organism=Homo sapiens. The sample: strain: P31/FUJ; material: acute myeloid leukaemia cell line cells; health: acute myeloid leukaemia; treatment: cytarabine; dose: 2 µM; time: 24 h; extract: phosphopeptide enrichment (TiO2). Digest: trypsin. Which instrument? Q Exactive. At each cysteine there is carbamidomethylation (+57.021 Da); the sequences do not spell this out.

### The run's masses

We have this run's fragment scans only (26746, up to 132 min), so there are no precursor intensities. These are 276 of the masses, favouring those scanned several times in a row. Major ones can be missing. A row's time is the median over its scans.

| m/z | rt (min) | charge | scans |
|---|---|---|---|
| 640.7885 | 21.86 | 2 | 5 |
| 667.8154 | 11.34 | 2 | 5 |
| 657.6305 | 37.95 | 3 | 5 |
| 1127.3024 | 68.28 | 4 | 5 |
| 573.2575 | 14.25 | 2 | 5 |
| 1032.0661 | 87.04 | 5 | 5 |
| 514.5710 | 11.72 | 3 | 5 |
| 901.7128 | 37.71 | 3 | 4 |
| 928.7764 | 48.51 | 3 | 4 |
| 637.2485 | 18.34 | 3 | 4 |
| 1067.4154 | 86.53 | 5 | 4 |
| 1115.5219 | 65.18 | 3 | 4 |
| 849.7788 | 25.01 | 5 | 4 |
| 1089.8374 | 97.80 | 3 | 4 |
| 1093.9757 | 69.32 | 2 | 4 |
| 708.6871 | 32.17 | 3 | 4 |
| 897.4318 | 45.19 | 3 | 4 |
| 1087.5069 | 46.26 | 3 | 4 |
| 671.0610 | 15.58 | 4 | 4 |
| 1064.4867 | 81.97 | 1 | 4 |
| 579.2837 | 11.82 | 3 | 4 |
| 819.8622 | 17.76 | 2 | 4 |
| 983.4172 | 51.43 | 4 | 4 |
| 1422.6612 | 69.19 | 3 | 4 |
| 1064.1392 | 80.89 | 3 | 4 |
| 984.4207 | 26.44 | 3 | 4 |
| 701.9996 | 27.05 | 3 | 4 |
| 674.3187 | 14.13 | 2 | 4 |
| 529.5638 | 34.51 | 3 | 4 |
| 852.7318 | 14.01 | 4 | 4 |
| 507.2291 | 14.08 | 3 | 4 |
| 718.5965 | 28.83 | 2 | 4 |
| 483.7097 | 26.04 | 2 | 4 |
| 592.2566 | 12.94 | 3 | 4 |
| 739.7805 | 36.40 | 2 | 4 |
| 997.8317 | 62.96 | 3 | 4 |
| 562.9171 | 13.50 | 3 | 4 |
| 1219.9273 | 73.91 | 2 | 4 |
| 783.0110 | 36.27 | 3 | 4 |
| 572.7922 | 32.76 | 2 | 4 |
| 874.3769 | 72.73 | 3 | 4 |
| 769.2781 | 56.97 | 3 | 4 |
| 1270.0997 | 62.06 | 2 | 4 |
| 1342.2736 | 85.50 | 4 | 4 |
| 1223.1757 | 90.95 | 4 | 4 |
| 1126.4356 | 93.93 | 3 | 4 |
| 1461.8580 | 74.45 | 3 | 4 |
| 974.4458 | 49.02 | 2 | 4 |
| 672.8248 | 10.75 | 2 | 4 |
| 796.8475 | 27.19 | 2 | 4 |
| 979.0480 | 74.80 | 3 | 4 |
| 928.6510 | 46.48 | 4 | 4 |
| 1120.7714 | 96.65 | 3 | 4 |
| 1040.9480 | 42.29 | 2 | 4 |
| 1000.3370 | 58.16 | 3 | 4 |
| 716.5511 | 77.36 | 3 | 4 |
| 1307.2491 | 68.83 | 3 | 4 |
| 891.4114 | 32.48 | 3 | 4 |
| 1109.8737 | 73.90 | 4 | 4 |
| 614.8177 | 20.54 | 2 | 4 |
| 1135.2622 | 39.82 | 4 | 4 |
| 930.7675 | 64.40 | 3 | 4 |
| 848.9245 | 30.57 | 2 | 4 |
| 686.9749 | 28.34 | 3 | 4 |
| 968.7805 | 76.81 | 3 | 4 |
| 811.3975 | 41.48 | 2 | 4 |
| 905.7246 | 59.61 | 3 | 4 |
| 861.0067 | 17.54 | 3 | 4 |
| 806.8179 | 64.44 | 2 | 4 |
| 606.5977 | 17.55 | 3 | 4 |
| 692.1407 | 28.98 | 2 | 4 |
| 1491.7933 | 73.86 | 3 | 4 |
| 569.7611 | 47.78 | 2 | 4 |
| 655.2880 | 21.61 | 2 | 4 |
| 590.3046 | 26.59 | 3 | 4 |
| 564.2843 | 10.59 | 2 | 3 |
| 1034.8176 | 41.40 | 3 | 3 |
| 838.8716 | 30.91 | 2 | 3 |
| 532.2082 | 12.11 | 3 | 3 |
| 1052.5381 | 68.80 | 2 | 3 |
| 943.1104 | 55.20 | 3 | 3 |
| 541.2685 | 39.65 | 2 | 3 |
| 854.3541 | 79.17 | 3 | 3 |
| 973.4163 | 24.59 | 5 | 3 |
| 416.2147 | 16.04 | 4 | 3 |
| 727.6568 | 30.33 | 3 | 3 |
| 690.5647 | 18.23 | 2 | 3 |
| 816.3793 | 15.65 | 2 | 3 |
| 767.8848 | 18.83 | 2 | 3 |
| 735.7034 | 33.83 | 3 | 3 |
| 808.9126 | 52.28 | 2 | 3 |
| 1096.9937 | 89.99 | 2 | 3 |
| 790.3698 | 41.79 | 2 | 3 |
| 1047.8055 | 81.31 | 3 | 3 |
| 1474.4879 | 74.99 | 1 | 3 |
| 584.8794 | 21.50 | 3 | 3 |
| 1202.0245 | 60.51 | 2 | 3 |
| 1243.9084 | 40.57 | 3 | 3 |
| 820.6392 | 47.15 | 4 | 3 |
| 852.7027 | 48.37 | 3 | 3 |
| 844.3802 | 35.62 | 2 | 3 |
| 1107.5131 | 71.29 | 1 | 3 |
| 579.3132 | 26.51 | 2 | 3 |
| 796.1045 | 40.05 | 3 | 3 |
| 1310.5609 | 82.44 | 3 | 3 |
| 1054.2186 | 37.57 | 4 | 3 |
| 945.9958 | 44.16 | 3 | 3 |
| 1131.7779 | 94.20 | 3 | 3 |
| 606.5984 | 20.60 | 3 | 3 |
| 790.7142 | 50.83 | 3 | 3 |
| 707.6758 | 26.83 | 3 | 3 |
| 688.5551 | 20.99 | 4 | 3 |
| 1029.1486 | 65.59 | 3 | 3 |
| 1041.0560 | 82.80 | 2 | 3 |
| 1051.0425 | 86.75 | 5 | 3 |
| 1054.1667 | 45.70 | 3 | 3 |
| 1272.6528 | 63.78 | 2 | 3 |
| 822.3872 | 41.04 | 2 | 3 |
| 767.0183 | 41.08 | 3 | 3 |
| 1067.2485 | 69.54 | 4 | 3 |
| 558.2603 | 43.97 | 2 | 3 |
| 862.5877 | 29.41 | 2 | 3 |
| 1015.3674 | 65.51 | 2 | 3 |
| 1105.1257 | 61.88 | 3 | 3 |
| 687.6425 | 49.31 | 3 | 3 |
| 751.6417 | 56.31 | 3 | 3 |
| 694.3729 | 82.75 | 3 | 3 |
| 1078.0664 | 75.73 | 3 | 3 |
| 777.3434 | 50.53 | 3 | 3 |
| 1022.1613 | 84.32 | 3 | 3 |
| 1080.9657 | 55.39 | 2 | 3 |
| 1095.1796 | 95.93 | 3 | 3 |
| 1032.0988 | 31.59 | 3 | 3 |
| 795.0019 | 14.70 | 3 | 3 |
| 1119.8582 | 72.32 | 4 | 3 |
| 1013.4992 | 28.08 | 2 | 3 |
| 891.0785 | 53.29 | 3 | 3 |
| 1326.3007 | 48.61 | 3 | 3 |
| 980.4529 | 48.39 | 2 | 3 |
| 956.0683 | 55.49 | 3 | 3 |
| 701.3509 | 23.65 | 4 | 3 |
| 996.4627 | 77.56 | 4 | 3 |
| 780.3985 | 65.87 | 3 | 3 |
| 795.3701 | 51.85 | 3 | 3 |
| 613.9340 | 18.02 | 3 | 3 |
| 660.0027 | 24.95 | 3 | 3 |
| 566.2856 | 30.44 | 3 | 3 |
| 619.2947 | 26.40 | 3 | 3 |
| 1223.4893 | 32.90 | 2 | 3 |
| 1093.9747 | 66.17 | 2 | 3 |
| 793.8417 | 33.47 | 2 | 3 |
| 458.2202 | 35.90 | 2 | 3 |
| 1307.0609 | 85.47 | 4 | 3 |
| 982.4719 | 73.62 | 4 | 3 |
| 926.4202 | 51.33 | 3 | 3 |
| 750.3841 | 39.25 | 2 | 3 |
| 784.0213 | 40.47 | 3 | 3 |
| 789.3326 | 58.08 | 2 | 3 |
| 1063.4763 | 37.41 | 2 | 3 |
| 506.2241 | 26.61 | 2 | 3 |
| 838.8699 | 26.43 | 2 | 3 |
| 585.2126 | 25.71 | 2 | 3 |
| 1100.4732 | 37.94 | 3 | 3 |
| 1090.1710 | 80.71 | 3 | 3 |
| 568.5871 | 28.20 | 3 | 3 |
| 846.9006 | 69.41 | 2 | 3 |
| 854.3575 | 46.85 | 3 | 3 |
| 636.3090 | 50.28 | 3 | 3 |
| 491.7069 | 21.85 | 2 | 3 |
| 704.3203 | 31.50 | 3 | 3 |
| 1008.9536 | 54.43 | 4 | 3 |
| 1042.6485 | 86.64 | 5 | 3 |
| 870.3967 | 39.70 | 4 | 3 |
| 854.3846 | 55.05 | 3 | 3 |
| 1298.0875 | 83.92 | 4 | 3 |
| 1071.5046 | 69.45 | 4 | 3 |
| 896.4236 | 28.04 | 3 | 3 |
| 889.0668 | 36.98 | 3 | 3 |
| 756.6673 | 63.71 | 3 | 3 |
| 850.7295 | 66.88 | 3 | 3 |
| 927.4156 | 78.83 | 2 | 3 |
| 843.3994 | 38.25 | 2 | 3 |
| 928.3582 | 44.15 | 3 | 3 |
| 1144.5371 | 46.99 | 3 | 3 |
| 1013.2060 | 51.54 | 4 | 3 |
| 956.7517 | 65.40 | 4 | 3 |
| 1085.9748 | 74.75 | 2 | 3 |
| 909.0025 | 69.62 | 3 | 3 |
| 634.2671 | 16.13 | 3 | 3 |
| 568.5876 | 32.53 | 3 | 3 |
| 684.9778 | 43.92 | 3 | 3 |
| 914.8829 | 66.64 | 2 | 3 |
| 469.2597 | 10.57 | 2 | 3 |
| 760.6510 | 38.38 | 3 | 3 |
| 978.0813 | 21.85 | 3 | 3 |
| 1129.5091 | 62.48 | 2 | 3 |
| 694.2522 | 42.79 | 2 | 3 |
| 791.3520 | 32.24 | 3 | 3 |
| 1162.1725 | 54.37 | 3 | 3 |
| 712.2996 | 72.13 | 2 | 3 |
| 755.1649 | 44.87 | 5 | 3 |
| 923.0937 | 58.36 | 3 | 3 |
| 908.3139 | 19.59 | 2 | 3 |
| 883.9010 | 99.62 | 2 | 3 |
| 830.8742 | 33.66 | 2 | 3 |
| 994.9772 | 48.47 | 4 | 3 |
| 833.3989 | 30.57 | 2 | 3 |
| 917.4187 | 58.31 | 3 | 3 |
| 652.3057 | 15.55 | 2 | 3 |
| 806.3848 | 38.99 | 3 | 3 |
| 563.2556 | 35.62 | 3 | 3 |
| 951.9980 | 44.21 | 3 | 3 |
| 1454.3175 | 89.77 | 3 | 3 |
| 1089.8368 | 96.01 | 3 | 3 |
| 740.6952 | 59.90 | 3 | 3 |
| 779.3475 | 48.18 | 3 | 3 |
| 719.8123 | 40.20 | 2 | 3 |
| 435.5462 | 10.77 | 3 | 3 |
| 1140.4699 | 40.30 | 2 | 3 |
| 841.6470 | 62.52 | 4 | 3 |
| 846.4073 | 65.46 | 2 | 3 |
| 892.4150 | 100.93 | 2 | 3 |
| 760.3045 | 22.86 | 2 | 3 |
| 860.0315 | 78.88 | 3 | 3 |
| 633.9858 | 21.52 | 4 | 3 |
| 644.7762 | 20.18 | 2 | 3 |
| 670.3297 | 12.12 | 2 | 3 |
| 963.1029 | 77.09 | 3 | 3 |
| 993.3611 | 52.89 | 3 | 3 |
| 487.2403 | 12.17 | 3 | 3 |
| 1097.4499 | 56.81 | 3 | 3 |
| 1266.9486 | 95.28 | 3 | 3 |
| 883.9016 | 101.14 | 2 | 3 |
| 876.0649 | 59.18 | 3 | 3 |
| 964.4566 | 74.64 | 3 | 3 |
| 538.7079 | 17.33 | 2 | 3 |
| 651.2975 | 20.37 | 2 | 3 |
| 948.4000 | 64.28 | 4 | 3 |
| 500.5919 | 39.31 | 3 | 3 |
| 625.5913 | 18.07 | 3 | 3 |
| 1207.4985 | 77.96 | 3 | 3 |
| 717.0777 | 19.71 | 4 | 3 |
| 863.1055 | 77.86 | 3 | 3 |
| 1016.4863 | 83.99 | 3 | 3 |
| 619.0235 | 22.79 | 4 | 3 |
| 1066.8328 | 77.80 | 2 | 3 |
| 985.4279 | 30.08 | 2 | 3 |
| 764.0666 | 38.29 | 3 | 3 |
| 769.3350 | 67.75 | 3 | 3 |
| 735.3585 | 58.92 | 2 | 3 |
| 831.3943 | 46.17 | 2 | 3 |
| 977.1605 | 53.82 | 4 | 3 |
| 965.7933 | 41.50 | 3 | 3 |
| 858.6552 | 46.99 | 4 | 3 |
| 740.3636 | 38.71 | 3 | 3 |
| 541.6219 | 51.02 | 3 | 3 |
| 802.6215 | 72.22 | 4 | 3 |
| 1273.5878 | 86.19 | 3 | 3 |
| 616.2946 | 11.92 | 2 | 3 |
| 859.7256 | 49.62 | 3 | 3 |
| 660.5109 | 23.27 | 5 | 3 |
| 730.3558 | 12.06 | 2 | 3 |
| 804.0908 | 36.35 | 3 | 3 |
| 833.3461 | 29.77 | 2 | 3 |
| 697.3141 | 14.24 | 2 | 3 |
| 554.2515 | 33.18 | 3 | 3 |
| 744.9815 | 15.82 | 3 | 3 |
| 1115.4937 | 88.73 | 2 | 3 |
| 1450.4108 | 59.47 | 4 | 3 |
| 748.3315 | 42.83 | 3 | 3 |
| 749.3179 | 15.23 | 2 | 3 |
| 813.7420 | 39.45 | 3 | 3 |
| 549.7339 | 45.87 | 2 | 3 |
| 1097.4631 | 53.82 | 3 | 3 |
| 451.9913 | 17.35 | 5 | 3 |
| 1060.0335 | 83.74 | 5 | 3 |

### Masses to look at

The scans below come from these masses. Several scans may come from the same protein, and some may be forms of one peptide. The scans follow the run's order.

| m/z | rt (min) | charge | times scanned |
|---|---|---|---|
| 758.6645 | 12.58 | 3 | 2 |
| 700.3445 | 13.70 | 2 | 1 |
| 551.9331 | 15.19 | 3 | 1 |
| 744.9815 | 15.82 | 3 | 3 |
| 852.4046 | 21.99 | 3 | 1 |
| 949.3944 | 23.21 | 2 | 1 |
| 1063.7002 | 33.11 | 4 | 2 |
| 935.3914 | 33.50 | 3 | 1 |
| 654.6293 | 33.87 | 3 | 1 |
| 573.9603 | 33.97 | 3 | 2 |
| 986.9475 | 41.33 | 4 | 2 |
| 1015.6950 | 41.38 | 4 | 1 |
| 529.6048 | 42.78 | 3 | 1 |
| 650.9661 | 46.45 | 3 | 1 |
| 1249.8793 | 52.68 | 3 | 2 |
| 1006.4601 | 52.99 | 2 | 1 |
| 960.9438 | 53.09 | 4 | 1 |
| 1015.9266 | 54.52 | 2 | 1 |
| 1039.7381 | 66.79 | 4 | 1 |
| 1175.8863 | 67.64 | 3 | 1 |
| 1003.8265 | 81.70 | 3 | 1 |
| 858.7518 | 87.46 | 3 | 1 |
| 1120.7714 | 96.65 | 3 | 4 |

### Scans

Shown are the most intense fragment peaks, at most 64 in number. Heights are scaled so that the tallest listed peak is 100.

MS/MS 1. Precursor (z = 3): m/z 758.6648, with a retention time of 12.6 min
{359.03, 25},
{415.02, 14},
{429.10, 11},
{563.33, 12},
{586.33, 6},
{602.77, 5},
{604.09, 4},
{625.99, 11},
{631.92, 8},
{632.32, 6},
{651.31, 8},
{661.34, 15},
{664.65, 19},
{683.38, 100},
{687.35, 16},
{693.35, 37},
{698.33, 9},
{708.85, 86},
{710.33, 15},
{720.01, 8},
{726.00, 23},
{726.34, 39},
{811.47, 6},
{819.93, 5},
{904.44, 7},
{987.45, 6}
Assignments:
| m/z | ion |
|---|---|
| 563.33 | y11^2 |
| 586.33 | y6 |
| 683.38 | y7 |
| 726.00 | precursor-H3PO4^3 |
| 726.34 | precursor-H3PO4^3 13C |
| 811.47 | y8 |
| 819.93 | y17-H3PO4^2 |
| 904.44 | y18^2 |
Candidate peptides:
  S[Phospho]PSDAGKS[Phospho]SGDEGKKPPSGIGR, low, 40%
  S[Phospho]PSDAGKSS[Phospho]GDEGKKPPSGIGR, very low, 35%
  SPS[Phospho]DAGKS[Phospho]SGDEGKKPPSGIGR, very low, 5%
  SPS[Phospho]DAGKSS[Phospho]GDEGKKPPSGIGR, very low, 5%
From: Neuron navigator 3 (NAV3, Q8IVL0)

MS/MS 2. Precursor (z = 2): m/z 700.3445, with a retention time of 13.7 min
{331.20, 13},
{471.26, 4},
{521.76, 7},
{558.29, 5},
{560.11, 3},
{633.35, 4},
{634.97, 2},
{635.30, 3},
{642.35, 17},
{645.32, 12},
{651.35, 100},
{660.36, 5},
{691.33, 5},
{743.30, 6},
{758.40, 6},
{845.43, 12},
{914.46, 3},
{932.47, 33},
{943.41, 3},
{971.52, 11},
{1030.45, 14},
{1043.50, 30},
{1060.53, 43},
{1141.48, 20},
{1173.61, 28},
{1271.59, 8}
Assignments:
| m/z | ion |
|---|---|
| 471.26 | y5-H3PO4 |
| 558.29 | y6-H3PO4 |
| 645.32 | y7-H3PO4 |
| 651.35 | precursor-H3PO4^2 |
| 743.30 | y7 |
| 758.40 | y8-H3PO4 |
| 845.43 | y9-H3PO4 |
| 932.47 | y10-H3PO4 |
| 943.41 | y9 |
| 971.52 | b10-H3PO4 |
| 1030.45 | y10 |
| 1060.53 | y11-H3PO4 |
| 1141.48 | y11-NH3 |
| 1173.61 | y12-H3PO4 |
| 1271.59 | y12 |
Candidate peptides:
  KIQSSLSSAS[Phospho]PSK, fairly high, 90%
  KIQSSLSS[Phospho]ASPSK, very low, 5%
From: ORC ubiquitin ligase 1 (OBI1, Q5W0B1)

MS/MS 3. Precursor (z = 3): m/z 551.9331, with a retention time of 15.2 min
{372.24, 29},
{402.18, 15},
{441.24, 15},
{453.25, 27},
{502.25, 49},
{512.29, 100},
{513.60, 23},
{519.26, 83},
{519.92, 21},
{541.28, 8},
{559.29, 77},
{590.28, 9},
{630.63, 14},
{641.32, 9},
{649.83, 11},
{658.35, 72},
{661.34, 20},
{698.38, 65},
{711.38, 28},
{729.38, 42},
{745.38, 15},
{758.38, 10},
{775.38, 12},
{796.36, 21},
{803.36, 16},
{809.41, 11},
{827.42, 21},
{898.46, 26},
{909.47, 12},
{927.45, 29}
Assignments:
| m/z | ion |
|---|---|
| 441.24 | y4-H3PO4 |
| 512.29 | y5-H3PO4 |
| 541.28 | b6-H2O |
| 559.29 | b6 |
| 641.32 | b7-NH3 |
| 658.35 | b7 |
| 698.38 | y7-H3PO4 |
| 711.38 | b8-H2O |
| 729.38 | b8 |
| 796.36 | y7 |
| 827.42 | y8-H3PO4 |
| 898.46 | y9-H3PO4 |
| 927.45 | b10-H2O |
Candidate peptides:
  KNGSTAVAESVAS[Phospho]PQK, fairly high, 90%
From: TP53-binding protein 1 (TP53BP1, Q12888)

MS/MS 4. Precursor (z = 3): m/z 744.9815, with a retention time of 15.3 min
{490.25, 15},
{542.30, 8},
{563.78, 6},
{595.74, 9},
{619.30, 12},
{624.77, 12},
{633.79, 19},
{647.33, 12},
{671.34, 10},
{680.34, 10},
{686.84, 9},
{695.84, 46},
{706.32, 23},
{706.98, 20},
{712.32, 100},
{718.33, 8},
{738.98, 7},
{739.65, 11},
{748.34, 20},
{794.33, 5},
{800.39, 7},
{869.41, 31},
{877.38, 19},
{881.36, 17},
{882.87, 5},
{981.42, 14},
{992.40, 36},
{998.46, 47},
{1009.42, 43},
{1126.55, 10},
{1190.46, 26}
Assignments:
| m/z | ion |
|---|---|
| 490.25 | b4 |
| 542.30 | y5 |
| 563.78 | y10-H3PO4^2 |
| 624.77 | b11-H2O^2 |
| 633.79 | b11^2 |
| 671.34 | y6 |
| 712.32 | precursor-H3PO4^3 |
| 738.98 | precursor-H2O^3 |
| 794.33 | b7 |
| 800.39 | y7 |
| 869.41 | y8-H3PO4 |
| 881.36 | b8 |
| 882.87 | b16-H3PO4^2 |
| 981.42 | a9 |
| 992.40 | b9-NH3 |
| 998.46 | y9-H3PO4 |
| 1009.42 | b9 |
| 1126.55 | y10-H3PO4 |
Candidate peptides:
  RGFEGSCSQKES[Phospho]EEGNPVR, high, 99%
From: 17S U2 SnRNP complex component HTATSF1 (HTATSF1, O43719)

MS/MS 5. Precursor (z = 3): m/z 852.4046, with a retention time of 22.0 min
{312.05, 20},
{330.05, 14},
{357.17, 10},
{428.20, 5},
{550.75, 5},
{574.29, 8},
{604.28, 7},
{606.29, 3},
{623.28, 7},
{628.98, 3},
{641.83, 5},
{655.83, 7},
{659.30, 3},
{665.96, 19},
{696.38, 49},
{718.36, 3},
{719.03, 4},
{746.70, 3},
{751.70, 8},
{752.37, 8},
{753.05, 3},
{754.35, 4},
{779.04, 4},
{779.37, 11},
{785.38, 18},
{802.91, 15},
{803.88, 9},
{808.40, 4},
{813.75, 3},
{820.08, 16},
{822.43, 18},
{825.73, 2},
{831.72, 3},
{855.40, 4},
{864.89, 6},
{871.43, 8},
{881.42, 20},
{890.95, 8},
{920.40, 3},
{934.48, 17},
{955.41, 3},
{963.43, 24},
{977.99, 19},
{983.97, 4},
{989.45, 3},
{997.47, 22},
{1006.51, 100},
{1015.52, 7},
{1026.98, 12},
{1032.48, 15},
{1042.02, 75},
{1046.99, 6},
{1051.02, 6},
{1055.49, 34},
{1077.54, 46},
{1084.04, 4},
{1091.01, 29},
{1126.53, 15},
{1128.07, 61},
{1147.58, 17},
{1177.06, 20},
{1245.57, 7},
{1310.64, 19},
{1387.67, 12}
Assignments:
| m/z | ion |
|---|---|
| 357.17 | b4-H2O |
| 574.29 | y12-H3PO4^2 |
| 606.29 | b13^2 |
| 623.28 | y12^2 |
| 655.83 | b14^2 |
| 659.30 | b8-H2O |
| 696.38 | y7 |
| 822.43 | y9-H3PO4 |
| 871.43 | y17^2 |
| 881.42 | b19-H3PO4^2 |
| 890.95 | y18-H3PO4^2 |
| 920.40 | y9 |
| 934.48 | y19-H3PO4^2 |
| 977.99 | y20-H3PO4^2 |
| 1006.51 | y21-H3PO4^2 |
| 1026.98 | y20^2 |
| 1042.02 | y22-H3PO4^2 |
| 1046.99 | y21-NH3^2 |
| 1055.49 | y21^2 |
| 1077.54 | y23-H3PO4^2 |
| 1091.01 | y22^2 |
| 1126.53 | y23^2 |
| 1128.07 | y24-H3PO4^2 |
| 1147.58 | y12-H3PO4 |
| 1177.06 | y24^2 |
| 1245.57 | y12 |
| 1310.64 | b14 |
Candidate peptides:
  TTTAAGSSHSRPGVPVEGS[Phospho]PGRNPGV, fairly high, 90%
From: Metal transporter CNNM3 (CNNM3, Q8NE01)

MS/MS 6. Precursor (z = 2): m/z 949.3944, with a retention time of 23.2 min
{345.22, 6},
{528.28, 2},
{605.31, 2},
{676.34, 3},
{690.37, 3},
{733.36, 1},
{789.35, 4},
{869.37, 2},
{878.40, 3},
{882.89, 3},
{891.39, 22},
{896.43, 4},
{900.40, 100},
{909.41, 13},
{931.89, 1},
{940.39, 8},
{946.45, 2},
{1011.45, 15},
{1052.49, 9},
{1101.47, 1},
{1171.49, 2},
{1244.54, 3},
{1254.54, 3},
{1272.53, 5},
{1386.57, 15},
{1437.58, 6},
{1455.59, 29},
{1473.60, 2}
Assignments:
| m/z | ion |
|---|---|
| 528.28 | y5-H3PO4 |
| 676.34 | b6 |
| 733.36 | b7 |
| 789.35 | y7-H3PO4 |
| 896.43 | b8 |
| 900.40 | precursor-H3PO4^2 |
| 940.39 | precursor-H2O^2 |
| 1011.45 | b9 |
| 1171.49 | b10 |
| 1244.54 | a11 |
| 1272.53 | b11 |
| 1386.57 | b12 |
| 1455.59 | b13-H3PO4 |
Candidate peptides:
  RAETFAGYDCTNS[Phospho]PTK, medium, 80%
  RAETFAGYDCTNSPT[Phospho]K, very low, 15%
From: Rho guanine nucleotide exchange factor 18 (ARHGEF18, Q6ZSZ5)

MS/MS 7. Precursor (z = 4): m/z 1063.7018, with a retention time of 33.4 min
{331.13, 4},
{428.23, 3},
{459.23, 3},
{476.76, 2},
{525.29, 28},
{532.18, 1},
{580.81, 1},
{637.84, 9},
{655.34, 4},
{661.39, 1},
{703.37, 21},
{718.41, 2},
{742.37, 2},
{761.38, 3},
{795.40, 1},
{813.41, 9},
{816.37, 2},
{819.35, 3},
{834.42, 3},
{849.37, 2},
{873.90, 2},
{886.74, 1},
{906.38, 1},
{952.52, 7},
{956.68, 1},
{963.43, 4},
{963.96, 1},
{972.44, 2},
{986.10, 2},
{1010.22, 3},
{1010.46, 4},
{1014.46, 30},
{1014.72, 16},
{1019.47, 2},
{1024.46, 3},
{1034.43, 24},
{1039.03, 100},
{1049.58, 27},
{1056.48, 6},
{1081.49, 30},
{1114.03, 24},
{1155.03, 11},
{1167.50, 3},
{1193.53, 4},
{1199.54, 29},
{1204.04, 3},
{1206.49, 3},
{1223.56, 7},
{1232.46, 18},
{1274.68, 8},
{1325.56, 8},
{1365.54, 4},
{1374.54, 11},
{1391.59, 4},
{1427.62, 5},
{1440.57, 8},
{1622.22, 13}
Assignments:
| m/z | ion |
|---|---|
| 331.13 | b4 |
| 428.23 | y7^2 |
| 459.23 | b5 |
| 476.76 | y8^2 |
| 525.29 | y9^2 |
| 580.81 | y10-NH3^2 |
| 637.84 | y11^2 |
| 655.34 | b7 |
| 661.39 | y5 |
| 703.37 | y12^2 |
| 718.41 | y6 |
| 742.37 | b8 |
| 795.40 | b9-H2O |
| 813.41 | b9 |
| 834.42 | y14^2 |
| 873.90 | b18-H3PO4^2 |
| 952.52 | y8 |
| 1019.47 | y17-NH3^2 |
| 1049.58 | y9 |
| 1056.48 | y18^2 |
| 1155.03 | y20-H3PO4^2 |
| 1204.04 | y20^2 |
| 1223.56 | y21-H3PO4^2 |
| 1274.68 | y11 |
| 1374.54 | b26-H3PO4^2 |
| 1427.62 | b15 |
Candidate peptides:
  GSGEKPVSAPGDDTES[Phospho]LHS[Phospho]QGEEEFDMPQPPHGHVLHR isolated at M+1, medium, 75%
  GSGEKPVSAPGDDT[Phospho]ESLHS[Phospho]QGEEEFDMPQPPHGHVLHR isolated at M+1, very low, 15%
From: TP53-binding protein 1 (TP53BP1, Q12888)

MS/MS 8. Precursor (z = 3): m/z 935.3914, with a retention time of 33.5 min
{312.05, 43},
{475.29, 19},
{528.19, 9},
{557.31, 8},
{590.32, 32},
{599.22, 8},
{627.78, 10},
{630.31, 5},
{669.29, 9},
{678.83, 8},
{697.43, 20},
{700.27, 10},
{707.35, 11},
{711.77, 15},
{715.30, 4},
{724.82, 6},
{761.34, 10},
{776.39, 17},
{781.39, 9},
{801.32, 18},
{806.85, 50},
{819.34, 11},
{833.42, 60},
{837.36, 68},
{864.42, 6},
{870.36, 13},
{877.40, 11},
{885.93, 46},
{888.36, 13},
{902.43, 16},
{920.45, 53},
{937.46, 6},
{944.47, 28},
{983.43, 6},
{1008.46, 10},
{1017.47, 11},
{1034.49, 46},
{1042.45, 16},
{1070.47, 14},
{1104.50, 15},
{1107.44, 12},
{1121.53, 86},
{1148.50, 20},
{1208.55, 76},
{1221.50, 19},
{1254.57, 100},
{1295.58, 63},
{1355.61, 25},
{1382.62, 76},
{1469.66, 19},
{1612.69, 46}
Assignments:
| m/z | ion |
|---|---|
| 475.29 | y4 |
| 590.32 | y5 |
| 599.22 | b6-H2O |
| 700.27 | b7-H2O |
| 801.32 | b8-H2O |
| 833.42 | y7 |
| 902.43 | y8-H2O |
| 920.45 | y8 |
| 1017.47 | y9-NH3 |
| 1034.49 | y9 |
| 1104.50 | y10-NH3 |
| 1107.44 | b11 |
| 1121.53 | y10 |
| 1208.55 | y11 |
| 1295.58 | y12 |
| 1382.62 | y13 |
| 1469.66 | y14 |
Candidate peptides:
  APPS[Phospho]PSTTSSNNNSSSSSNSGWDQLSK, medium, 80%
  APPSPS[Phospho]TTSSNNNSSSSSNSGWDQLSK, very low, 10%
From: RNA-binding motif, single-stranded-interacting protein 1 (RBMS1, P29558)

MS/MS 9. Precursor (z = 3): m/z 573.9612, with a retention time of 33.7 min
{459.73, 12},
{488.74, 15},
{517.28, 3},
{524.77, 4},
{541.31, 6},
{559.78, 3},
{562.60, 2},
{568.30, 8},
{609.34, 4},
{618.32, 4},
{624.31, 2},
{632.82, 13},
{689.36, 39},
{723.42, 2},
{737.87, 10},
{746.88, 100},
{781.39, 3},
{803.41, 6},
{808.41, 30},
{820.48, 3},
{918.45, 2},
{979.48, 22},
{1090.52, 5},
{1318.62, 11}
Assignments: -
Candidate peptides: none found

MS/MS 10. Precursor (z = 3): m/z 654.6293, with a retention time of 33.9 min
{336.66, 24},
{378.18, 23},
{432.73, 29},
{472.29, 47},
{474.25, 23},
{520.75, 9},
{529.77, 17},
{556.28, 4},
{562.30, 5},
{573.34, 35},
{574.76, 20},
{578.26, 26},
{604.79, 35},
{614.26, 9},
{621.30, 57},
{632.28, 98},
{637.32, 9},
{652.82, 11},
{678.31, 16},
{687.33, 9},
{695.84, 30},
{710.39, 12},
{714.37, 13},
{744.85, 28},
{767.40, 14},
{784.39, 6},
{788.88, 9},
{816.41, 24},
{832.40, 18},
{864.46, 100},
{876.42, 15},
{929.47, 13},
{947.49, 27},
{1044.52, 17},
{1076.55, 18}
Assignments:
| m/z | ion |
|---|---|
| 432.73 | y8^2 |
| 472.29 | y4 |
| 474.25 | y9-H3PO4^2 |
| 573.34 | y5 |
| 678.31 | y12-H2O^2 |
| 695.84 | y13-H3PO4^2 |
| 710.39 | y6 |
| 767.40 | y7 |
| 788.88 | y14-H3PO4^2 |
| 832.40 | y15-H3PO4^2 |
| 864.46 | y8 |
| 947.49 | y9-H3PO4 |
| 1076.55 | y10-H3PO4 |
Candidate peptides:
  LSSWDQAET[Phospho]PGHTPSLR, high, 99%
From: Splicing factor 3B subunit 1 (SF3B1, O75533)

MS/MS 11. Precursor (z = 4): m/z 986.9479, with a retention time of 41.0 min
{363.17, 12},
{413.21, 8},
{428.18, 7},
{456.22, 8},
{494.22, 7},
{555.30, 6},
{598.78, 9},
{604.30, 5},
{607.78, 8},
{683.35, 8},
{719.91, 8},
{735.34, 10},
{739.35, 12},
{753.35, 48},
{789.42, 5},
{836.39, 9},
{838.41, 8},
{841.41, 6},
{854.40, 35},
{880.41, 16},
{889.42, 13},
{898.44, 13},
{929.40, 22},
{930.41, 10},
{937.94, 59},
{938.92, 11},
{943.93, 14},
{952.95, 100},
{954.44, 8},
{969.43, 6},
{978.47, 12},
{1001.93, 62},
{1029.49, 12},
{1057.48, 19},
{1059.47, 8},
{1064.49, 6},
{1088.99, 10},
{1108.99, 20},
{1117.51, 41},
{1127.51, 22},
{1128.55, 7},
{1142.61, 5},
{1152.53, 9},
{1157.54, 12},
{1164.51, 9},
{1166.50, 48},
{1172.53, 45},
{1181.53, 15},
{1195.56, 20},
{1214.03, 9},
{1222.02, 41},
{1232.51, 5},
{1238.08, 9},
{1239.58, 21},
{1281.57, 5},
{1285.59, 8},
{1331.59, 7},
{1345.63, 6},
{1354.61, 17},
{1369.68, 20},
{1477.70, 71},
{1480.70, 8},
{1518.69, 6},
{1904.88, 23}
Assignments:
| m/z | ion |
|---|---|
| 413.21 | y3 |
| 555.30 | b5 |
| 683.35 | b6 |
| 735.34 | y6-H2O |
| 739.35 | y13^2 |
| 753.35 | y6 |
| 836.39 | y7-H2O |
| 841.41 | b8 |
| 854.40 | y7 |
| 898.44 | b9 |
| 952.95 | y18-H3PO4^2 |
| 1001.93 | y18^2 |
| 1029.49 | b10 |
| 1064.49 | y9-NH3 |
| 1088.99 | y21-H3PO4^2 |
| 1117.51 | y22-H3PO4^2 |
| 1157.54 | b11 |
| 1166.50 | y22^2 |
| 1181.53 | y23-H3PO4^2 |
| 1195.56 | y10 |
| 1222.02 | y23-NH3^2 |
| 1238.08 | y24-H3PO4^2 |
| 1285.59 | b13 |
| 1345.63 | y27-H3PO4^2 |
| 1354.61 | b14-H2O |
| 1477.70 | y13 |
| 1904.88 | y18-H3PO4 |
Candidate peptides:
  QVPVMQGTGMQGASIQGGSQPGGFS[Phospho]PGQNQVTPQDHEK, fairly high, 90%
From: Cleavage stimulation factor subunit 2 (CSTF2, P33240)

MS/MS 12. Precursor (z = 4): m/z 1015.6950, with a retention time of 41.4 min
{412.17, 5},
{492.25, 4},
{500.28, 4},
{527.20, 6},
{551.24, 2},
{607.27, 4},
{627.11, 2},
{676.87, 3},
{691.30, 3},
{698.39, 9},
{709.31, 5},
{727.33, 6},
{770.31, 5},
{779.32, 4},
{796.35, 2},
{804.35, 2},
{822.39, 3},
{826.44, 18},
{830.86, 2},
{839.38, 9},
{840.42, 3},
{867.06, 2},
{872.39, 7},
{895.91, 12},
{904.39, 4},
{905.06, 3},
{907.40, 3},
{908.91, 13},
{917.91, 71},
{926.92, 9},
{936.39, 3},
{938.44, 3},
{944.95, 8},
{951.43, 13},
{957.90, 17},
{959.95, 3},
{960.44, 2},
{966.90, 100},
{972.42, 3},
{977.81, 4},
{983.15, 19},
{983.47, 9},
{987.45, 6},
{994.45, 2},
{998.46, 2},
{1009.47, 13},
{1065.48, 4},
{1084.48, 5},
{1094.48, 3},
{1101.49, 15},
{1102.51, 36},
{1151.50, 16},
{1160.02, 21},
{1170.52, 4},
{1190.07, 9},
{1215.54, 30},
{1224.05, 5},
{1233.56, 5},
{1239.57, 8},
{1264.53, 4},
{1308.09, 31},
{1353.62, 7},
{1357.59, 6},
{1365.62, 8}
Assignments:
| m/z | ion |
|---|---|
| 607.27 | y5 |
| 779.32 | y7 |
| 839.38 | y15-H3PO4^2 |
| 895.91 | y16-H3PO4^2 |
| 905.06 | y24^3 |
| 907.40 | y8 |
| 936.39 | y16-NH3^2 |
| 959.95 | y17-H3PO4^2 |
| 1009.47 | y18-H3PO4^2 |
| 1102.51 | y20-H3PO4^2 |
| 1151.50 | y20^2 |
| 1160.02 | y21-H3PO4^2 |
| 1224.05 | y22-H3PO4^2 |
| 1264.53 | y22-NH3^2 |
| 1308.09 | y24-H3PO4^2 |
Candidate peptides:
  FVPAENDSILM[Oxidation]NPAQDGEVQLSQNDDKT[Phospho]KGDDTDTR, low, 45%
  FVPAENDSILM[Oxidation]NPAQDGEVQLS[Phospho]QNDDKTKGDDTDTR, low, 40%
From: TP53-binding protein 1 (TP53BP1, Q12888)

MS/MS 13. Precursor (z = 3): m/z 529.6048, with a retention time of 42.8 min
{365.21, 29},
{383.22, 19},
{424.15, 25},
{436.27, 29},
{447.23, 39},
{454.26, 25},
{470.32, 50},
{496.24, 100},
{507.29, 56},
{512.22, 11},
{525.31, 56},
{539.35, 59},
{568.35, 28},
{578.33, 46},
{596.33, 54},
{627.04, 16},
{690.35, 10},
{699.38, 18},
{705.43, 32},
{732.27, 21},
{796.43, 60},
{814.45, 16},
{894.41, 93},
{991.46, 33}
Assignments:
| m/z | ion |
|---|---|
| 454.26 | b5 |
| 470.32 | y4 |
| 496.24 | y8^2 |
| 507.29 | b6-H2O |
| 525.31 | b6 |
| 539.35 | y5-H3PO4 |
| 568.35 | a7 |
| 578.33 | b7-H2O |
| 596.33 | b7 |
| 699.38 | y6-H3PO4 |
| 732.27 | internal PPCS[Phospho]PL |
| 796.43 | y7-H3PO4 |
| 894.41 | y7 |
| 991.46 | y8 |
Candidate peptides:
  APLATAAPPCS[Phospho]PLLK, fairly high, 90%
From: CCAAT/enhancer-binding protein epsilon (CEBPE, Q15744)

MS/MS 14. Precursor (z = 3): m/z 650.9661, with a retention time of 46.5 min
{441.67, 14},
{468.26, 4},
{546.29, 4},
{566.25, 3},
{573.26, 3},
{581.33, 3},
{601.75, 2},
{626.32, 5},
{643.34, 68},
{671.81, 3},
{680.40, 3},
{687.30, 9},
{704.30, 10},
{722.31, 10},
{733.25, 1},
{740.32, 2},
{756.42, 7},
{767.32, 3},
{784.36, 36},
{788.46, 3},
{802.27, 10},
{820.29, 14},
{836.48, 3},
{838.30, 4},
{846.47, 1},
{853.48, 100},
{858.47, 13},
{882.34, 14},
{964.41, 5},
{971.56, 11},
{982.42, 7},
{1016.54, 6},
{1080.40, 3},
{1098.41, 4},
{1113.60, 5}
Assignments:
| m/z | ion |
|---|---|
| 546.29 | y4 |
| 566.25 | b6-H3PO4 |
| 626.32 | y5-NH3 |
| 643.34 | y5 |
| 733.25 | b7-H2O |
| 740.32 | b8-H3PO4 |
| 756.42 | y6 |
| 820.29 | b8-H2O |
| 838.30 | b8 |
| 853.48 | y7 |
| 1016.54 | y8 |
| 1080.40 | b10-H2O |
| 1098.41 | b10 |
| 1113.60 | y9 |
Candidate peptides:
  PNPS[Phospho]STSSPYPLPEEIR, very low, 35%
  PNPSS[Phospho]TSSPYPLPEEIR, very low, 30%
  PNPSST[Phospho]SSPYPLPEEIR, very low, 10%
  PNPSSTS[Phospho]SPYPLPEEIR, very low, 5%
From: Src kinase-associated phosphoprotein 2 (SKAP2, O75563)

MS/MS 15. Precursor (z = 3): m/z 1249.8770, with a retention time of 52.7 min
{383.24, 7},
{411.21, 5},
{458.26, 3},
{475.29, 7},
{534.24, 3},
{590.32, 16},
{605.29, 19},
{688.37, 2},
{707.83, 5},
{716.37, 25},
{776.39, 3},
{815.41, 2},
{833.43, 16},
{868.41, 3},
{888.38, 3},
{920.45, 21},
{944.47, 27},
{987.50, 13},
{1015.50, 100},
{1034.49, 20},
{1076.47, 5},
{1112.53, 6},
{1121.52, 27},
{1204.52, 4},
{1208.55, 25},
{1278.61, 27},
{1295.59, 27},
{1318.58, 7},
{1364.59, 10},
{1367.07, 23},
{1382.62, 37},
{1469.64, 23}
Assignments:
| m/z | ion |
|---|---|
| 458.26 | y4-NH3 |
| 475.29 | y4 |
| 590.32 | y5 |
| 605.29 | internal PAHPMA |
| 716.37 | b7 |
| 776.39 | y6 |
| 815.41 | y7-H2O |
| 833.43 | y7 |
| 920.45 | y8 |
| 944.47 | b9 |
| 1015.50 | b10 |
| 1034.49 | y9 |
| 1121.52 | y10 |
| 1208.55 | y11 |
| 1278.61 | b13-H3PO4 |
| 1295.59 | y12 |
| 1364.59 | y13-H2O |
| 1367.07 | y26^2 |
| 1382.62 | y13 |
| 1469.64 | y14 |
Candidate peptides:
  [Gln->pyro-Glu]-QSLVPAHPMAPPS[Phospho]PSTTSSNNNSSSSSNSGWDQLSK, low, 50%
  [Gln->pyro-Glu]-QSLVPAHPMAPPSPSTTSS[Phospho]NNNSSSSSNSGWDQLSK, very low, 10%
  [Gln->pyro-Glu]-QSLVPAHPMAPPSPSTTS[Phospho]SNNNSSSSSNSGWDQLSK, very low, 10%
  [Gln->pyro-Glu]-QSLVPAHPMAPPSPS[Phospho]TTSSNNNSSSSSNSGWDQLSK, very low, 10%
From: RNA-binding motif, single-stranded-interacting protein 1 (RBMS1, P29558), if the peptide is right

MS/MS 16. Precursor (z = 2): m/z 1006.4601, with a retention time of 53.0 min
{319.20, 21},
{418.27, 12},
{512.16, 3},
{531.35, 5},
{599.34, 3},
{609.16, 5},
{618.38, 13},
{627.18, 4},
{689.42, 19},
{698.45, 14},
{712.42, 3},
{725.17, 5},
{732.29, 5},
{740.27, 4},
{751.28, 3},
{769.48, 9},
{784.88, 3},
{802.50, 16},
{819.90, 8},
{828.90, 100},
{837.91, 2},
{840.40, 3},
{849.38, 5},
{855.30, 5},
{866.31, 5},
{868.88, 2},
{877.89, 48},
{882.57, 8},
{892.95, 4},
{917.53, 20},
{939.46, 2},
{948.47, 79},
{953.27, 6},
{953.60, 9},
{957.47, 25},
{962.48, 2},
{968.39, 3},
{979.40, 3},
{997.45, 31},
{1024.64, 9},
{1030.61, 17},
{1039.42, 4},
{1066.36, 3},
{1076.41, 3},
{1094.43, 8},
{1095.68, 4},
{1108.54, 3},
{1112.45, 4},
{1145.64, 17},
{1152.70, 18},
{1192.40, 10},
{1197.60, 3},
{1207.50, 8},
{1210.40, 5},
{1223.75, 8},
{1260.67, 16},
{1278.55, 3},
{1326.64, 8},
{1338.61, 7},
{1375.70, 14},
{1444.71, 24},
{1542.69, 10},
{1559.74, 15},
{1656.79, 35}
Assignments:
| m/z | ion |
|---|---|
| 319.20 | y3 |
| 418.27 | y4 |
| 531.35 | y5 |
| 618.38 | y6 |
| 689.42 | y7 |
| 725.17 | internal PDS[Phospho]DDD |
| 732.29 | b13-H2O^2 |
| 802.50 | y8 |
| 828.90 | y16-H3PO4^2 |
| 868.88 | y16-H2O^2 |
| 877.89 | y16^2 |
| 892.95 | y17-H3PO4^2 |
| 917.53 | y9 |
| 957.47 | precursor-H3PO4^2 |
| 997.45 | precursor-H2O^2 |
| 1030.61 | y10 |
| 1145.64 | y11 |
| 1192.40 | b10-H2O |
| 1260.67 | y12 |
| 1375.70 | y13 |
| 1444.71 | y14-H3PO4 |
| 1542.69 | y14 |
| 1559.74 | y15-H3PO4 |
| 1656.79 | y16-H3PO4 |
Candidate peptides:
  EKPDS[Phospho]DDDLDIASLVTAK, high, 99%
From: Leucine zipper protein 1 (LUZP1, Q86V48)

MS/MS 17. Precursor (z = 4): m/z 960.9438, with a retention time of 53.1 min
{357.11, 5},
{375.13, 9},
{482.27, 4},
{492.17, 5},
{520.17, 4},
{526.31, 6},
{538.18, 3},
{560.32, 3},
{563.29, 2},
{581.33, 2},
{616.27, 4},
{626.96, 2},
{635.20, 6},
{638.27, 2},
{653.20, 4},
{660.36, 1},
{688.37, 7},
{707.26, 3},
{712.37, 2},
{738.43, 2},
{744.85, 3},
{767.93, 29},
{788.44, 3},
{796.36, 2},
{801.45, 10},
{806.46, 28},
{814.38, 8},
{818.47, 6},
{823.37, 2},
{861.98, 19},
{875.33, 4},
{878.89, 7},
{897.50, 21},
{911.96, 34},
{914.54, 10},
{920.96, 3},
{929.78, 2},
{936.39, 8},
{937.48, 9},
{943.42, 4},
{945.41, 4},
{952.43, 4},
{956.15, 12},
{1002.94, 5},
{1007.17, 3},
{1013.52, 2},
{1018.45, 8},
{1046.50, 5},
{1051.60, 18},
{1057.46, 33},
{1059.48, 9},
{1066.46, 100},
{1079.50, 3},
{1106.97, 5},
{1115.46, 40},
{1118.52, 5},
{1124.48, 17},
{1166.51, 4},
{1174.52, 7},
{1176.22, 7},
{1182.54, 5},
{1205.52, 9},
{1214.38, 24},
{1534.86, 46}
Assignments:
| m/z | ion |
|---|---|
| 526.31 | y9^2 |
| 560.32 | y5 |
| 688.37 | y6 |
| 707.26 | b7 |
| 767.93 | y14^2 |
| 801.45 | y7 |
| 818.47 | y15^2 |
| 861.98 | y16^2 |
| 875.33 | b17-H3PO4^2 |
| 897.50 | y17^2 |
| 914.54 | y8 |
| 956.15 | y27^3 |
| 1051.60 | y9 |
| 1534.86 | y14 |
Candidate peptides:
  TVSSDGCST[Phospho]PSREEGGCSLASTPATTLHLLQLSGQR, low, 40%
  TVSSDGCS[Phospho]TPSREEGGCSLASTPATTLHLLQLSGQR, very low, 15%
  TVSSDGCSTPS[Phospho]REEGGCSLASTPATTLHLLQLSGQR, very low, 10%
  TVSSDGCSTPSREEGGCS[Phospho]LASTPATTLHLLQLSGQR, very low, 10%
From: TP53-binding protein 1 (TP53BP1, Q12888), if the peptide is right

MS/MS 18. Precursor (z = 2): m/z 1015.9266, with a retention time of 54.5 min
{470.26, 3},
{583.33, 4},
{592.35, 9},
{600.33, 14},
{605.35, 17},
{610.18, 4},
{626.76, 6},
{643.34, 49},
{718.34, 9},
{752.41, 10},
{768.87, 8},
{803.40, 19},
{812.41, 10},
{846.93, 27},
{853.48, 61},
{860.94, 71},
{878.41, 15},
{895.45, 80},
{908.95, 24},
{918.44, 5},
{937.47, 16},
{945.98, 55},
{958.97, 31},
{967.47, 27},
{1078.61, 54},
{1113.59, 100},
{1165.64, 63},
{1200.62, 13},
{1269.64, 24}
Assignments:
| m/z | ion |
|---|---|
| 643.34 | y5 |
| 853.48 | y7 |
| 1113.59 | y9 |
| 1200.62 | y10 |
| 1269.64 | y11-H3PO4 |
Candidate peptides:
  PNPS[Phospho]STS[Phospho]SPYPLPEEIR, very low, 30%
  PNPSS[Phospho]TS[Phospho]SPYPLPEEIR, very low, 15%
  PNPSST[Phospho]S[Phospho]SPYPLPEEIR, very low, 10%
  PNPS[Phospho]STSS[Phospho]PYPLPEEIR, very low, 10%
From: Src kinase-associated phosphoprotein 2 (SKAP2, O75563), if the peptide is right

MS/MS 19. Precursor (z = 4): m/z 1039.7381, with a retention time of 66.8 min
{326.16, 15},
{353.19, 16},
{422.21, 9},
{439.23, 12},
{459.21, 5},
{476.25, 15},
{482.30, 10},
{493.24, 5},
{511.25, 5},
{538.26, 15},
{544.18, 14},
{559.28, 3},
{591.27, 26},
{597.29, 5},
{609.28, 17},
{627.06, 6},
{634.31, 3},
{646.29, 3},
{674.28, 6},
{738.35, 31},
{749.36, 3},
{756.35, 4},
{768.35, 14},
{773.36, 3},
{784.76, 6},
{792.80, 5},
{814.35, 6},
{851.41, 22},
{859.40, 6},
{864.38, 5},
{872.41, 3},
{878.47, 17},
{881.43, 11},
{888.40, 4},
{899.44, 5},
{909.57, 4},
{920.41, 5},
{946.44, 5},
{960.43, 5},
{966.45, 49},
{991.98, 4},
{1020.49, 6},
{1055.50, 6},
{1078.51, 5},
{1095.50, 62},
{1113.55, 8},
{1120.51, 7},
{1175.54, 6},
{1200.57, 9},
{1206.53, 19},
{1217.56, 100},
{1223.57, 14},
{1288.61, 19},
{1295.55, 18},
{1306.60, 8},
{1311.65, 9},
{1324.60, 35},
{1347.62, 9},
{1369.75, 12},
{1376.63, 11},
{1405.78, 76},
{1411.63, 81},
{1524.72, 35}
Assignments:
| m/z | ion |
|---|---|
| 353.19 | b3-H2O |
| 459.21 | y4-NH3 |
| 476.25 | y4 |
| 511.25 | b5-H2O |
| 591.27 | y5 |
| 738.35 | y6 |
| 768.35 | b7-H2O |
| 851.41 | y7 |
| 881.43 | b8-H2O |
| 899.44 | b8 |
| 966.45 | y8 |
| 991.98 | b18-H3PO4^2 |
| 1095.50 | y9 |
| 1206.53 | y10-NH3 |
| 1223.57 | y10 |
| 1306.60 | y22^2 |
| 1324.60 | y11 |
| 1411.63 | y12 |
| 1524.72 | y13 |
Candidate peptides:
  EQLSAQELMESGLQIQKS[Phospho]PEPEVLSTQEDLFDQSNK, medium, 75%
  EQLSAQELMES[Phospho]GLQIQKSPEPEVLSTQEDLFDQSNK, very low, 10%
From: TP53-binding protein 1 (TP53BP1, Q12888)

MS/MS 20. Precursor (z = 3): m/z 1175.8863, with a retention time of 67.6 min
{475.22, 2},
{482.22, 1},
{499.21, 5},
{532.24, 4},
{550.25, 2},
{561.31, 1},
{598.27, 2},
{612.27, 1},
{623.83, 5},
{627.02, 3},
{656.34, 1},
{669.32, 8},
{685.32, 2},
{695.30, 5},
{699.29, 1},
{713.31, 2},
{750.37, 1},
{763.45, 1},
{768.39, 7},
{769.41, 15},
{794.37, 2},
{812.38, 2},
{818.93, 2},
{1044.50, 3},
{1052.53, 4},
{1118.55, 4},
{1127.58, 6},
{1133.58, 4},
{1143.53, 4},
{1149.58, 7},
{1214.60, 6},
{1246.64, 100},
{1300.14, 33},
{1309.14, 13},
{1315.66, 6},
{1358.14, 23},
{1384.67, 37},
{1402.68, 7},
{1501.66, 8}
Assignments:
| m/z | ion |
|---|---|
| 475.22 | b4-H2O |
| 482.22 | internal LCHA |
| 499.21 | internal PSQAD |
| 532.24 | b5-H2O |
| 550.25 | b5 |
| 623.83 | y11^2 |
| 656.34 | y5 |
| 685.32 | a6 |
| 695.30 | b6-H2O |
| 713.31 | b6 |
| 769.41 | y6 |
| 794.37 | b7-H2O |
| 812.38 | b7 |
| 1052.53 | y9 |
| 1149.58 | y10 |
| 1246.64 | y11 |
| 1315.66 | y12-H3PO4 |
| 1402.68 | y13-H3PO4 |
Candidate peptides:
  SYIEGYVPSQADVAVFEAVSS[Phospho]PPPADLCHALR, fairly high, 85%
From: Elongation factor 1-beta (EEF1B2, P24534)

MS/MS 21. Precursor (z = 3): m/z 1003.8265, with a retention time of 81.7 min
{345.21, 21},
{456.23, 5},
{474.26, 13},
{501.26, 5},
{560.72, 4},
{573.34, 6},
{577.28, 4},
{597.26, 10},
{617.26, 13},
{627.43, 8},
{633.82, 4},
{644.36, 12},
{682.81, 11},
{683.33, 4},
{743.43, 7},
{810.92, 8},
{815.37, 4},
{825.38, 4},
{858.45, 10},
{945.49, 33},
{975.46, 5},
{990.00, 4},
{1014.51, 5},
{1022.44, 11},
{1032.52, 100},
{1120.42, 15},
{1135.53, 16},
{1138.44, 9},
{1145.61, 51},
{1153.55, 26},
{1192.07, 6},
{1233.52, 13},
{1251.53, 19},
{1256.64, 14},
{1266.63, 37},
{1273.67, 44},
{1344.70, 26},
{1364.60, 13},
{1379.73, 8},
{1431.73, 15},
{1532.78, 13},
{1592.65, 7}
Assignments:
| m/z | ion |
|---|---|
| 345.21 | y3 |
| 474.26 | y4 |
| 597.26 | b7-H3PO4 |
| 644.36 | y6 |
| 743.43 | y7 |
| 825.38 | b9-H3PO4 |
| 858.45 | y8 |
| 945.49 | y9 |
| 1014.51 | y10-H2O |
| 1032.52 | y10 |
| 1120.42 | b11-H2O |
| 1138.44 | b11 |
| 1145.61 | y11 |
| 1153.55 | b12-H3PO4 |
| 1233.52 | b12-H2O |
| 1251.53 | b12 |
| 1256.64 | y12-NH3 |
| 1266.63 | b13-H3PO4 |
| 1273.67 | y12 |
| 1344.70 | y13 |
| 1364.60 | b13 |
| 1379.73 | b14-H3PO4 |
| 1431.73 | y14 |
| 1532.78 | y15 |
Candidate peptides:
  S[Phospho]GSGPTQDLNTILLTSAQLSSDVAVETPK, low, 60%
  SGS[Phospho]GPTQDLNTILLTSAQLSSDVAVETPK, very low, 25%
  SGSGPT[Phospho]QDLNTILLTSAQLSSDVAVETPK, very low, 15%
From: BMP-2-inducible protein kinase (BMP2K, Q9NSY1)

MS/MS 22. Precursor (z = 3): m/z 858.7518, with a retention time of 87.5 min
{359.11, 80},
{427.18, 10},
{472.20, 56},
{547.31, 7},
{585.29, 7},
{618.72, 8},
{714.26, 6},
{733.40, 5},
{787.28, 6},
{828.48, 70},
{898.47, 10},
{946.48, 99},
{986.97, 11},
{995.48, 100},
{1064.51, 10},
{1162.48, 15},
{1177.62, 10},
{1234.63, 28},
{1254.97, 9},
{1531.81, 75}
Assignments:
| m/z | ion |
|---|---|
| 472.20 | b4 |
| 547.31 | y5 |
| 585.29 | b5 |
| 828.48 | y8 |
| 946.48 | y19-H3PO4^2 |
| 986.97 | y19-NH3^2 |
| 995.48 | y19^2 |
| 1177.62 | y11 |
| 1234.63 | y12 |
| 1531.81 | y15 |
Candidate peptides:
  DNELLPPPS[Phospho]PSLGSFDPLAELTGK, fairly high, 85%
From: TNFAIP3-interacting protein 1 (TNIP1, Q15025)

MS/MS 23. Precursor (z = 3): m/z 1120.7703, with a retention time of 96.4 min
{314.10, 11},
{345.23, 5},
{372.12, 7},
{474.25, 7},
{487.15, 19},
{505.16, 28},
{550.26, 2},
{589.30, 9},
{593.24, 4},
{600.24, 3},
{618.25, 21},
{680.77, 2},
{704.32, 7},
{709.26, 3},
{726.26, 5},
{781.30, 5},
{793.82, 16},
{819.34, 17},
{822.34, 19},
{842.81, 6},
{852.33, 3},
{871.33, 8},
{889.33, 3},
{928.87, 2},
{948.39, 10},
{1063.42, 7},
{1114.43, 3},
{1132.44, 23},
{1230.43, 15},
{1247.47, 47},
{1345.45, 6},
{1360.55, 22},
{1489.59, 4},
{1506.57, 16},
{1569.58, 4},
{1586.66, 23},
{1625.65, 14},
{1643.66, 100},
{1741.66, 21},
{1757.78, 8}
Assignments:
| m/z | ion |
|---|---|
| 345.23 | y3 |
| 372.12 | b3-H2O |
| 487.15 | b4-H2O |
| 505.16 | b4 |
| 589.30 | y5 |
| 600.24 | b5-H2O |
| 618.25 | b5 |
| 680.77 | y12-H3PO4^2 |
| 704.32 | y6 |
| 781.30 | b6 |
| 793.82 | y14-H3PO4^2 |
| 819.34 | y7 |
| 822.34 | y15-H3PO4^2 |
| 842.81 | y14^2 |
| 871.33 | y15^2 |
| 948.39 | y8 |
| 1063.42 | y9 |
| 1132.44 | y10-H3PO4 |
| 1230.43 | y10 |
| 1247.47 | y11-H3PO4 |
| 1345.45 | y11 |
| 1360.55 | y12-H3PO4 |
| 1489.59 | y13-H3PO4 |
| 1506.57 | b12 |
| 1569.58 | y13-H2O |
| 1586.66 | y14-H3PO4 |
| 1643.66 | y15-H3PO4 |
| 1741.66 | y15 |
Candidate peptides:
  [Acetyl]-MDTDLYDEFGNYIGPELDS[Phospho]DEDDDELGR, high, 99%
From: 116 kDa U5 small nuclear ribonucleoprotein component (EFTUD2, Q15029)

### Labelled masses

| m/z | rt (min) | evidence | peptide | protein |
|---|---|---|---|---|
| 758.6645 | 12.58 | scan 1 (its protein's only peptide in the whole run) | S[Phospho]PSDAGKS[Phospho]SGDEGKKPPSGIGR (site uncertain) | NAV3 (rests on one peptide) |
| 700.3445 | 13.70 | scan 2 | KIQSSLSSAS[Phospho]PSK (site uncertain) | OBI1 |
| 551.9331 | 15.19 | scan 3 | KNGSTAVAESVAS[Phospho]PQK | TP53BP1 |
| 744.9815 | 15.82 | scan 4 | RGFEGSCSQKES[Phospho]EEGNPVR | HTATSF1 |
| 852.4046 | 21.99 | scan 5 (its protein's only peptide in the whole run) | TTTAAGSSHSRPGVPVEGS[Phospho]PGRNPGV | CNNM3 (rests on one peptide) |
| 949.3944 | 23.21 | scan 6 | RAETFAGYDCTNS[Phospho]PTK (site uncertain) | ARHGEF18 |
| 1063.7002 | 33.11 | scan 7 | GSGEKPVSAPGDDTES[Phospho]LHS[Phospho]QGEEEFDMPQPPHGHVLHR isolated at M+1 (site uncertain) | TP53BP1 |
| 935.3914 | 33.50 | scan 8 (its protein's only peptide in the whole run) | APPS[Phospho]PSTTSSNNNSSSSSNSGWDQLSK (site uncertain) | RBMS1 (rests on one peptide) |
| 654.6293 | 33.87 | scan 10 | LSSWDQAET[Phospho]PGHTPSLR | SF3B1 |
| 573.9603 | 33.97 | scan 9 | unknown | - |
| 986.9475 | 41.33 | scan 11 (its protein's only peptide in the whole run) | QVPVMQGTGMQGASIQGGSQPGGFS[Phospho]PGQNQVTPQDHEK | CSTF2 (rests on one peptide) |
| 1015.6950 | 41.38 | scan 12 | FVPAENDSILM[Oxidation]NPAQDGEVQLSQNDDKT[Phospho]KGDDTDTR (site uncertain) | TP53BP1 |
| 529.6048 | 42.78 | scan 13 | APLATAAPPCS[Phospho]PLLK | CEBPE |
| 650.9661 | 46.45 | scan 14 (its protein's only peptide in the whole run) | PNPS[Phospho]STSSPYPLPEEIR (site uncertain) | SKAP2 (rests on one peptide) |
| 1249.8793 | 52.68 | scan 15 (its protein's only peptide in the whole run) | [Gln->pyro-Glu]-QSLVPAHPMAPPS[Phospho]PSTTSSNNNSSSSSNSGWDQLSK (uncertain) | RBMS1, if the peptide is right (rests on one peptide) |
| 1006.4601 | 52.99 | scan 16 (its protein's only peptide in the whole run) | EKPDS[Phospho]DDDLDIASLVTAK | LUZP1 (rests on one peptide) |
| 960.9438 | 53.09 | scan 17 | TVSSDGCST[Phospho]PSREEGGCSLASTPATTLHLLQLSGQR (only a guess) | TP53BP1, if the peptide is right |
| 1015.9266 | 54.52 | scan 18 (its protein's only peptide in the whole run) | PNPS[Phospho]STS[Phospho]SPYPLPEEIR (only a guess) | SKAP2, if the peptide is right (rests on one peptide) |
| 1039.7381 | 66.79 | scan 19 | EQLSAQELMESGLQIQKS[Phospho]PEPEVLSTQEDLFDQSNK (site uncertain) | TP53BP1 |
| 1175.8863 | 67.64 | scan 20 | SYIEGYVPSQADVAVFEAVSS[Phospho]PPPADLCHALR | EEF1B2 |
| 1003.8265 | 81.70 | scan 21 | S[Phospho]GSGPTQDLNTILLTSAQLSSDVAVETPK (site uncertain) | BMP2K |
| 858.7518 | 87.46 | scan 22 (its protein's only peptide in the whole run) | DNELLPPPS[Phospho]PSLGSFDPLAELTGK | TNIP1 (rests on one peptide) |
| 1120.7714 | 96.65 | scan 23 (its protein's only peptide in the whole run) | [Acetyl]-MDTDLYDEFGNYIGPELDS[Phospho]DEDDDELGR | EFTUD2 (rests on one peptide) |

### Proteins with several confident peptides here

- Scans 3, 7, 12 and 19: 4 peptides of TP53-binding protein 1 (TP53BP1, Q12888). These scans cover residues 277-312, 559-594, 1016-1031 and 1201-1238 of its 1972 residues. Scan 17 may belong here too.